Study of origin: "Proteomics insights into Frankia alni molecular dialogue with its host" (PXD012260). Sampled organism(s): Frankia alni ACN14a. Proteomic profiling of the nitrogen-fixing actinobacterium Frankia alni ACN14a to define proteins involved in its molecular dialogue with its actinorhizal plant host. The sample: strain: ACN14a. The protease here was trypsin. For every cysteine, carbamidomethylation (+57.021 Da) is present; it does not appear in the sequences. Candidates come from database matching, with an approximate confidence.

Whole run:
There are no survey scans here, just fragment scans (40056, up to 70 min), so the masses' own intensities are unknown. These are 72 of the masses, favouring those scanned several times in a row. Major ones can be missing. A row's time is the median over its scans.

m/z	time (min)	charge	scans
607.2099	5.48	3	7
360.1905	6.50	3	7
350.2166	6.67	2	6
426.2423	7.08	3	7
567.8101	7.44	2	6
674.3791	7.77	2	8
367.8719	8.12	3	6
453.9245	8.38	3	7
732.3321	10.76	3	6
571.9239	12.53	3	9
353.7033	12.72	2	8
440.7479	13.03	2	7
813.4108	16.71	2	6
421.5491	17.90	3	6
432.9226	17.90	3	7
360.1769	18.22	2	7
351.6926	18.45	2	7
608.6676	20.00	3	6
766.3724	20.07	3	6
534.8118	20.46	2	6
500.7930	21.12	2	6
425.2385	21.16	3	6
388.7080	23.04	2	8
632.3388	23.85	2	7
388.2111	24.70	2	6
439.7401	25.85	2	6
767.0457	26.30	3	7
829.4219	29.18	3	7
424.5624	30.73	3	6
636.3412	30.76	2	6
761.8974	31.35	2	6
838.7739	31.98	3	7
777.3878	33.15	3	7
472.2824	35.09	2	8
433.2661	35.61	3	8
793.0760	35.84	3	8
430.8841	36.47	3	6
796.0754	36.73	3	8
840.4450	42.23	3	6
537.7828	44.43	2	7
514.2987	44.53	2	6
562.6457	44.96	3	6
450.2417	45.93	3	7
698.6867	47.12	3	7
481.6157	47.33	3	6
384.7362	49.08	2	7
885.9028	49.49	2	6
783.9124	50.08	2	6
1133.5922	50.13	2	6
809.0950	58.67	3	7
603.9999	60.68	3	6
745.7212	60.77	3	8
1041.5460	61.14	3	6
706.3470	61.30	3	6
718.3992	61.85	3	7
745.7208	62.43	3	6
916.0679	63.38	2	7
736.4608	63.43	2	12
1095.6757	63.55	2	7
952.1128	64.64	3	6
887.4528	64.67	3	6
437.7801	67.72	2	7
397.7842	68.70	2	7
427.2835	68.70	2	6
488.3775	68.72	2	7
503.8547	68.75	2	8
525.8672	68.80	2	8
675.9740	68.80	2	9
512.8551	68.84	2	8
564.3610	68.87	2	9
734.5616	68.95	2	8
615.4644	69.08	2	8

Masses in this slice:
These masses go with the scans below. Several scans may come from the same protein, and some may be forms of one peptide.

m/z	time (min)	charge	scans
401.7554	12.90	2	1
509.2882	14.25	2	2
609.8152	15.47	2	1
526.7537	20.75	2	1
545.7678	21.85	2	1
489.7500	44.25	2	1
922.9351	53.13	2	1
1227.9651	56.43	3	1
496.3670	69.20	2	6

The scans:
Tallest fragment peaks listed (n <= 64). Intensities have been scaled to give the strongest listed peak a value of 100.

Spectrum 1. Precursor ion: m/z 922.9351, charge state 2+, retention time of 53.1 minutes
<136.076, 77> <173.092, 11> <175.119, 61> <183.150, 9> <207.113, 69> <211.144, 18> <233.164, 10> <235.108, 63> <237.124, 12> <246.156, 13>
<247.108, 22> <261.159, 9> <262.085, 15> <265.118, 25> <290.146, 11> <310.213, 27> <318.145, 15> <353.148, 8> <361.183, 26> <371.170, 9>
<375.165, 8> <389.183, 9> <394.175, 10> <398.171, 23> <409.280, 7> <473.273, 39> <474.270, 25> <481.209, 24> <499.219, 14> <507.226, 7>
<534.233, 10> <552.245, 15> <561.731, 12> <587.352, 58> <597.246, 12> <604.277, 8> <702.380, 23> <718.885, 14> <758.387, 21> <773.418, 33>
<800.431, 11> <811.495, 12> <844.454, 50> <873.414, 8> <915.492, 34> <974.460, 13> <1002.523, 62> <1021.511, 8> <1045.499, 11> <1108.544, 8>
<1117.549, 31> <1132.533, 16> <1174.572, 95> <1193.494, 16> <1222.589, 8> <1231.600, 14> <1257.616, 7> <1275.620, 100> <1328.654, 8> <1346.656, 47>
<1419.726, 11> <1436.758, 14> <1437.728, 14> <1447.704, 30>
Leading candidate: SFYTATGDSAAADLLADR
Estimated confidence: 0.99
Protein: Lipoprotein (FRAAL4565, Q0RH27)
Assignments:
- y13, 1275.62
- y12, 1174.57
- immonium Y, 136.08
- a2, 207.11
- b2, 235.11
- y10, 1002.52
- y1, 175.12
- y5, 587.35
- y8, 844.45
- y14, 1346.66
- y9, 915.49
- y7, 773.42
- y11, 1117.55
- y15, 1447.70
- y3, 361.18
- int(YT), 265.12
- y4, 474.27
- b4-18, 481.21
- b3, 398.17
- y6, 702.38
- int(YT-18), 247.11
- b5-18, 552.25
- b4, 499.22
- int(YT-28), 237.12
- y2, 290.15
- int(TA), 173.09
- y14-18, 1328.65
- y13-18, 1257.62

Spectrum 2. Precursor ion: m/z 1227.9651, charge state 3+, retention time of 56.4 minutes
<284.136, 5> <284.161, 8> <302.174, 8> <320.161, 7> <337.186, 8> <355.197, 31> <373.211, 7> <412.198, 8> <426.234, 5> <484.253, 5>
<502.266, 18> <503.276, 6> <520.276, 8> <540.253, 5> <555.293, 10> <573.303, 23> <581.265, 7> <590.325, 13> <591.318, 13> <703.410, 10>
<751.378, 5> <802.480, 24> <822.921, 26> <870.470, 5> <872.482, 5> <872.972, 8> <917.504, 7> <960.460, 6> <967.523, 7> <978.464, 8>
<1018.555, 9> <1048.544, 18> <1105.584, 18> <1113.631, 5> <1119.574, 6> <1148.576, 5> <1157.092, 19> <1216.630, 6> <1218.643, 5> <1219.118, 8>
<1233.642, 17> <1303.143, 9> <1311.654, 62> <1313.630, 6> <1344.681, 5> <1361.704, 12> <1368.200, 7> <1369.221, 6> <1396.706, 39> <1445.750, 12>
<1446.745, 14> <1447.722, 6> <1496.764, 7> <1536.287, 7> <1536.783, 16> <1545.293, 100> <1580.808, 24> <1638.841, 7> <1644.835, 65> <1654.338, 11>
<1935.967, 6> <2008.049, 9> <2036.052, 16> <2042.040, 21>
Leading candidate: SLTAFAPTVGLPPDRDPNSVPWQQSTDVISTAVGR as its M+2 isotope
Estimated confidence: 0.99
Protein: ABC-type Fe3+-siderophores transport system (FRAAL4168, Q0RI61)
Assignments:
- y29^2, 1545.29
- y15, 1644.84
- y24^2, 1311.65
- y26^2, 1396.71
- b4-18, 355.20
- y15^2, 822.92
- y8, 802.48
- y30^2, 1580.81
- b6-18, 573.30
- y19, 2042.04
- y21^2, 1157.09
- y11, 1105.58
- b5-18, 502.27
- y12, 1233.64
- b29-18^2, 1536.78
- b20, 2036.05
- b6, 591.32
- y6, 590.33
- y13, 1361.70
- y31^2, 1654.34
- y7, 703.41
- y24-17^2, 1303.14
- y10, 1018.56
- a20, 2008.05
- b3, 302.17
- b3-18, 284.16
- int(PWQ), 412.20
- b5, 520.28
- b4, 373.21
- y28^2, 1496.76
- y9, 917.50
- y29-18^2, 1536.29
- int(PPDRD), 581.27
- int(TAF), 320.16
- y25^2, 1368.20
- b16, 1638.84
- y12-17, 1216.63
- y13-17, 1344.68
- y21-17^2, 1148.58
- b9-18, 870.47

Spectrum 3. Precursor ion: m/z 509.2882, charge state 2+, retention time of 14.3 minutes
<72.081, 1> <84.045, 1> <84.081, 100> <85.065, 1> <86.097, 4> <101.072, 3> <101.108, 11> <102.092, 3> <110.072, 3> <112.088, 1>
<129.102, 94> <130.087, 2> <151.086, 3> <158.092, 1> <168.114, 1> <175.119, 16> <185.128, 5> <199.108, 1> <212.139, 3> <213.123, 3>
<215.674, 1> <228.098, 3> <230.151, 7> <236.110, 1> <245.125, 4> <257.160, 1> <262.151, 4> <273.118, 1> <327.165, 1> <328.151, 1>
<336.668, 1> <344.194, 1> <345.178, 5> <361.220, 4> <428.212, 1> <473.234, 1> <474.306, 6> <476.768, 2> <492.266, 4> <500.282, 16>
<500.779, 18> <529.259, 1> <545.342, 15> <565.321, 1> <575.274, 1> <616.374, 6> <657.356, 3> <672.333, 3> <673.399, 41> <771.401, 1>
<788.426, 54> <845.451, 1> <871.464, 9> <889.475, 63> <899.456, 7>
Leading candidate: KTDGAALVSR
Estimated confidence: 0.99
Protein: ABC-type Fe3+-siderophores transport system (FRAAL4168, Q0RI61)
Assignments:
- immonium K-17, 84.08
- y9, 889.48
- y8, 788.43
- y7, 673.40
- parent-17^2, 500.78
- y1, 175.12
- parent-18^2, 500.28
- y5, 545.34
- a1, 101.11
- y9-18, 871.46
- b2, 230.15
- y4, 474.31
- y6, 616.37
- b3, 345.18
- int(AL), 185.13
- immonium L/I, 86.10
- y3, 361.22
- y2-17, 245.13
- y2, 262.15
- b2-17, 213.12
- b2-18, 212.14
- b7, 657.36
- y1-17, 158.09
- immonium V, 72.08
- b3-17, 328.15
- y8-17, 771.40
- b5, 473.23
- y3-17, 344.19
- immonium R-17, 112.09
- b3-18, 327.17

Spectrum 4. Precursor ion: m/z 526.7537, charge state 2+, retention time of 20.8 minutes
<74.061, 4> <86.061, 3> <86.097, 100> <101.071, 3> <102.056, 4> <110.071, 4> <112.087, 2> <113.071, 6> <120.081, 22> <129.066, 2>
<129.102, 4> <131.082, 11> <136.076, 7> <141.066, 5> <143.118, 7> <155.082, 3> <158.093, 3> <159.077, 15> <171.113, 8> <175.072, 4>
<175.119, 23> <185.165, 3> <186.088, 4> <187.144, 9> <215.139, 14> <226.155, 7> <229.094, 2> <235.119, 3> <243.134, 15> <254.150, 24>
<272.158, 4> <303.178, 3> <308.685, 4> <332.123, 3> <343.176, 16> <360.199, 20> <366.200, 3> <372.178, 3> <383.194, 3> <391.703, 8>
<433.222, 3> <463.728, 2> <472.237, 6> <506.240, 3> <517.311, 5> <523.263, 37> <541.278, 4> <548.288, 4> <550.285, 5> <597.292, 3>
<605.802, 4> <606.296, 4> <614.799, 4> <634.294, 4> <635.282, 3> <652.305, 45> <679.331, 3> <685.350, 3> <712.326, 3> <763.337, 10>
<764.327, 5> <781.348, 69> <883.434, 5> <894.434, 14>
Leading candidate: GTIEEYGQR
Estimated confidence: 0.99
Protein: Lipoprotein (FRAAL4565, Q0RH27)
Assignments:
- immonium L/I, 86.10
- y6, 781.35
- y5, 652.31
- y4, 523.26
- b3-18, 254.15
- y1, 175.12
- y3, 360.20
- y3-17, 343.18
- int(IE), 243.13
- b2, 159.08
- int(TI), 215.14
- y7, 894.43
- a2, 131.08
- y6-18, 763.34
- int(TI-28), 187.14
- immonium Y, 136.08
- b2-18, 141.07
- y6-17, 764.33
- immonium E, 102.06
- y5-18, 634.29
- int(GQ), 186.09
- b3, 272.16
- immonium T, 74.06
- y5-17, 635.28
- immonium Q, 101.07
- y4-17, 506.24
- y2, 303.18
- b4-18, 383.19
- int(IEE), 372.18
- y1-17, 158.09
- immonium R-17, 112.09

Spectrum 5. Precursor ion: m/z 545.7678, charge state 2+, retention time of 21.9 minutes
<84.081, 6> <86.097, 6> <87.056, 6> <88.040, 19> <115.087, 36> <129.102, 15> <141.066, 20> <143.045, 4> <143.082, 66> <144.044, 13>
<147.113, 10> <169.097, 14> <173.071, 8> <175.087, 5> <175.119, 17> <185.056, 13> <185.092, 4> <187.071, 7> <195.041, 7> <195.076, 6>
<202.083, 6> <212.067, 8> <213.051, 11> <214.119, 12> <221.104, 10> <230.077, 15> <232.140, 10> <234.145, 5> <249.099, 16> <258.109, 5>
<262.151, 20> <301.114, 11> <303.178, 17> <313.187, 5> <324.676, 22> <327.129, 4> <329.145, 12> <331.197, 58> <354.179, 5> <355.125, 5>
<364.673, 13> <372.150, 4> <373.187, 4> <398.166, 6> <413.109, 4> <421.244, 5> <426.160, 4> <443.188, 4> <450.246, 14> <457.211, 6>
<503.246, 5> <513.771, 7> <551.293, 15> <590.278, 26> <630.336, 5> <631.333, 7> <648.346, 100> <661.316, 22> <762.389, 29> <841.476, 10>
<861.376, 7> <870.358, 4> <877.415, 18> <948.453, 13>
Leading candidate: AAADNPTFAGR
Estimated confidence: 0.99
Protein: ABC-type Fe3+-siderophores transport system (FRAAL4168, Q0RI61)
Assignments:
- y6, 648.35
- b2, 143.08
- a2, 115.09
- y7, 762.39
- y6^2, 324.68
- immonium D, 88.04
- y8, 877.42
- y1, 175.12
- y3, 303.18
- int(DN), 230.08
- y5, 551.29
- y4, 450.25
- y9, 948.45
- b3, 214.12
- b4, 329.15
- int(ADN), 301.11
- y2, 232.14
- int(AD), 187.07
- int(ADNP), 398.17
- immonium N, 87.06
- int(DN-28), 202.08
- y6-18, 630.34
- int(AAD), 258.11
- int(AADN), 372.15
- b5-17, 426.16
- int(DNP), 327.13
- b5, 443.19
- y7-17^2, 373.19

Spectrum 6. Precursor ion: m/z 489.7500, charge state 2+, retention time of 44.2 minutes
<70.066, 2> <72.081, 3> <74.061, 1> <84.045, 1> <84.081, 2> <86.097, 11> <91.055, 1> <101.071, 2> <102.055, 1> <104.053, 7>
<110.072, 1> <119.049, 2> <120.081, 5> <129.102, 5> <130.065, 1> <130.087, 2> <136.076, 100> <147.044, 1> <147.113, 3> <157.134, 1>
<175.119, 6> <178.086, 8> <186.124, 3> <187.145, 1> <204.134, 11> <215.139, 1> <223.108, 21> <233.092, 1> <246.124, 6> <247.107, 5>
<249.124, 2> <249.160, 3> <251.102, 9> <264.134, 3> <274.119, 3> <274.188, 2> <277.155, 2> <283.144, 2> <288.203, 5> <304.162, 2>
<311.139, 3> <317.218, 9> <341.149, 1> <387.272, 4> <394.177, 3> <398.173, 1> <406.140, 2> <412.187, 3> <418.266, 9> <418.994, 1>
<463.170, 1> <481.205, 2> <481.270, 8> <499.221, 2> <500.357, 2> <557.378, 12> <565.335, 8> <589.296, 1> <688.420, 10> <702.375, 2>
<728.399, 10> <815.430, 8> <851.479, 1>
Leading candidate: YSYFTLGK
Estimated confidence: 0.99
Protein: Lipoprotein (FRAAL4565, Q0RH27)
Assignments:
- immonium Y, 136.08
- a2, 223.11
- immonium L/I, 86.10
- y2, 204.13
- y6, 728.40
- y4, 418.27
- b2, 251.10
- y3, 317.22
- y7, 815.43
- y5, 565.34
- immonium F, 120.08
- y1-18, 129.10
- y1, 147.11
- int(YFT-18), 394.18
- int(YFT), 412.19
- int(YF), 311.14
- y2-18, 186.12
- int(YF-28), 283.14
- int(SYFT), 499.22
- immonium K-17, 84.08
- int(FT), 249.12
- y1-17, 130.09
- immonium T, 74.06
- int(TL-28), 187.15
- int(TL), 215.14
- b2-18, 233.09
- int(SYF), 398.17
Further peaks fit a co-eluting peptide: QYMGLLVR/2 at m/z 490.27, with y1 175.12, y2 274.19, y3 387.27, y4 500.36, y5 557.38, y6 688.42, y7 851.48

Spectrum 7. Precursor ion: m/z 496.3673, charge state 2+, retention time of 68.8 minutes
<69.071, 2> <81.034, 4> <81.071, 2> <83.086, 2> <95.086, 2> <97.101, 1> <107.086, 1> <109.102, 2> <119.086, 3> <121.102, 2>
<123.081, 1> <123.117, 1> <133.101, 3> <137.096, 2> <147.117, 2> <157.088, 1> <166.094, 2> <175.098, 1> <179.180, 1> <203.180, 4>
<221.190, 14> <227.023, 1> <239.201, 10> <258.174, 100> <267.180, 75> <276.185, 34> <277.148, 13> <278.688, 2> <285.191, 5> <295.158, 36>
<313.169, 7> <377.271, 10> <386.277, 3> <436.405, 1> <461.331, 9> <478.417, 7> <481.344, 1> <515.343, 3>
Leading candidate: no peptide assigned

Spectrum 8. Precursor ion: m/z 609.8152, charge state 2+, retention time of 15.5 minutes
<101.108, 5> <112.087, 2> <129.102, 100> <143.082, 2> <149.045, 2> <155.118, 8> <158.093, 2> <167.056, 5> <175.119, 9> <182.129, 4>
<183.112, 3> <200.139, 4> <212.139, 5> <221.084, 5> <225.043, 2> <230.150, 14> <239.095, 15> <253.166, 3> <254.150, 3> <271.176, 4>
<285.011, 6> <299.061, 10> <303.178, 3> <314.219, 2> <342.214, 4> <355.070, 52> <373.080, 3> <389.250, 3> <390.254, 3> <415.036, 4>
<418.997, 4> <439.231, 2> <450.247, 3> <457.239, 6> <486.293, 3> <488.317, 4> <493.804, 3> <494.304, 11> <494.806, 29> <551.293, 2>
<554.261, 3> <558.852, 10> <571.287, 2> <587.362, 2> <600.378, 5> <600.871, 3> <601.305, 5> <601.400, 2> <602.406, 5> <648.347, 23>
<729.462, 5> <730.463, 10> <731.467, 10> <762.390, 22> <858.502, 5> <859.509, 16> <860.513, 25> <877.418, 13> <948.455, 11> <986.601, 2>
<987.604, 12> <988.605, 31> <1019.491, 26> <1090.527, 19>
Compared with scan 5, the neutral mass is about 128.09 Da heavier. The peaks in common include that scan's y1, y3, y4, y5, y6, y7, y8 and y9. Shifted by that mass: scan 5's b2 to 271.18 (b3 here), b3 to 342.21 (b4 here), b4 to 457.24 (b5 here), b5 to 571.29 (b6 here).
Leading candidate: KAAADNPTFAGR
Estimated confidence: 0.99
Protein: ABC-type Fe3+-siderophores transport system (FRAAL4168, Q0RI61)
Assignments:
- y10, 1019.49
- y6, 648.35
- y7, 762.39
- y11, 1090.53
- y8, 877.42
- y9, 948.46
- y1, 175.12
- b5, 457.24
- parent-17^2, 601.31
- a1, 101.11
- b2, 200.14
- b3, 271.18
- b4, 342.21
- b2-18, 182.13
- b2-17, 183.11
- b3-18, 253.17
- y4, 450.25
- y3, 303.18
- b6-17, 554.26
- b3-17, 254.15
- y5, 551.29
- b5-18, 439.23
- y1-17, 158.09
- b6, 571.29
- a4, 314.22
- immonium R-17, 112.09
Further peaks fit a co-eluting peptide: TKKEQLVLTR/2 at m/z 608.37, with b2 230.15, y3 389.25, y4 488.32, y5 601.40, y6 729.46, y7 858.50, y8 986.60

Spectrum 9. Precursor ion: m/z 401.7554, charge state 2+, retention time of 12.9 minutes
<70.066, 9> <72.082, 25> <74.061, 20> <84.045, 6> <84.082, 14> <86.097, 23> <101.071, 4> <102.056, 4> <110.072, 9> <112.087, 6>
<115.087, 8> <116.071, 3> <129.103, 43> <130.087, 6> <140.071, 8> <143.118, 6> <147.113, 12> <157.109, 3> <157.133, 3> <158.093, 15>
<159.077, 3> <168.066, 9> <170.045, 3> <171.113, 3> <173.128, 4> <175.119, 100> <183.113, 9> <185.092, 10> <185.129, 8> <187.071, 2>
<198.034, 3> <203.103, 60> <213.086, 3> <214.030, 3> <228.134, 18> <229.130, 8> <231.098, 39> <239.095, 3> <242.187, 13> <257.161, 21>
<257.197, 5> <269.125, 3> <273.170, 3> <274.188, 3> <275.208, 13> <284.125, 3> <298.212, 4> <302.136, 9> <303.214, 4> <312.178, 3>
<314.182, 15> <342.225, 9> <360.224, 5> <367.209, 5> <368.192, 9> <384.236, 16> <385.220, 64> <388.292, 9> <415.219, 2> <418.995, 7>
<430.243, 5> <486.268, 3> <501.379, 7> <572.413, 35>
Leading candidate: TEALLKK
Estimated confidence: 0.99
Protein: ABC-type Fe3+-siderophores transport system (FRAAL4168, Q0RI61)
Assignments:
- a2, 203.10
- y1-18, 129.10
- b2, 231.10
- y5, 572.41
- immonium L/I, 86.10
- a1, 74.06
- immonium K-17, 84.08
- y2, 275.21
- y1, 147.11
- y6-18^2, 342.23
- y3, 388.29
- b3, 302.14
- y4, 501.38
- y1-17, 130.09
- immonium E-18, 84.05
- y2-18, 257.20
- immonium E, 102.06
- int(ALL), 298.21
- b3-18, 284.13
- b2-18, 213.09
- b4, 415.22

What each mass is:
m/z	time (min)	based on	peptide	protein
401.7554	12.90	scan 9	TEALLKK	ABC-type Fe3+-siderophores transport system (Q0RI61)
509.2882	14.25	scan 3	KTDGAALVSR	ABC-type Fe3+-siderophores transport system (Q0RI61)
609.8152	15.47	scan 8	KAAADNPTFAGR	ABC-type Fe3+-siderophores transport system (Q0RI61)
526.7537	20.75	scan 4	GTIEEYGQR	Lipoprotein (Q0RH27)
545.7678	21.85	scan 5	AAADNPTFAGR	ABC-type Fe3+-siderophores transport system (Q0RI61)
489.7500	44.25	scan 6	YSYFTLGK	Lipoprotein (Q0RH27)
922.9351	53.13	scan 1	SFYTATGDSAAADLLADR	Lipoprotein (Q0RH27)
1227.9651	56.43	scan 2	SLTAFAPTVGLPPDRDPNSVPWQQSTDVISTAVGR as its M+2 isotope	ABC-type Fe3+-siderophores transport system (Q0RI61)
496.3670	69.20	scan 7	unknown	-

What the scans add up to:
- Scans 1, 4 and 6: 3 peptides of Lipoprotein (FRAAL4565, Q0RH27). These scans cover residues 94-102, 119-136 and 148-155 of its 239 residues.
- Scans 2, 3, 5, 8 and 9: 5 peptides of ABC-type Fe3+-siderophores transport system (FRAAL4168, Q0RI61). These scans cover residues 89-151 of its 278 residues.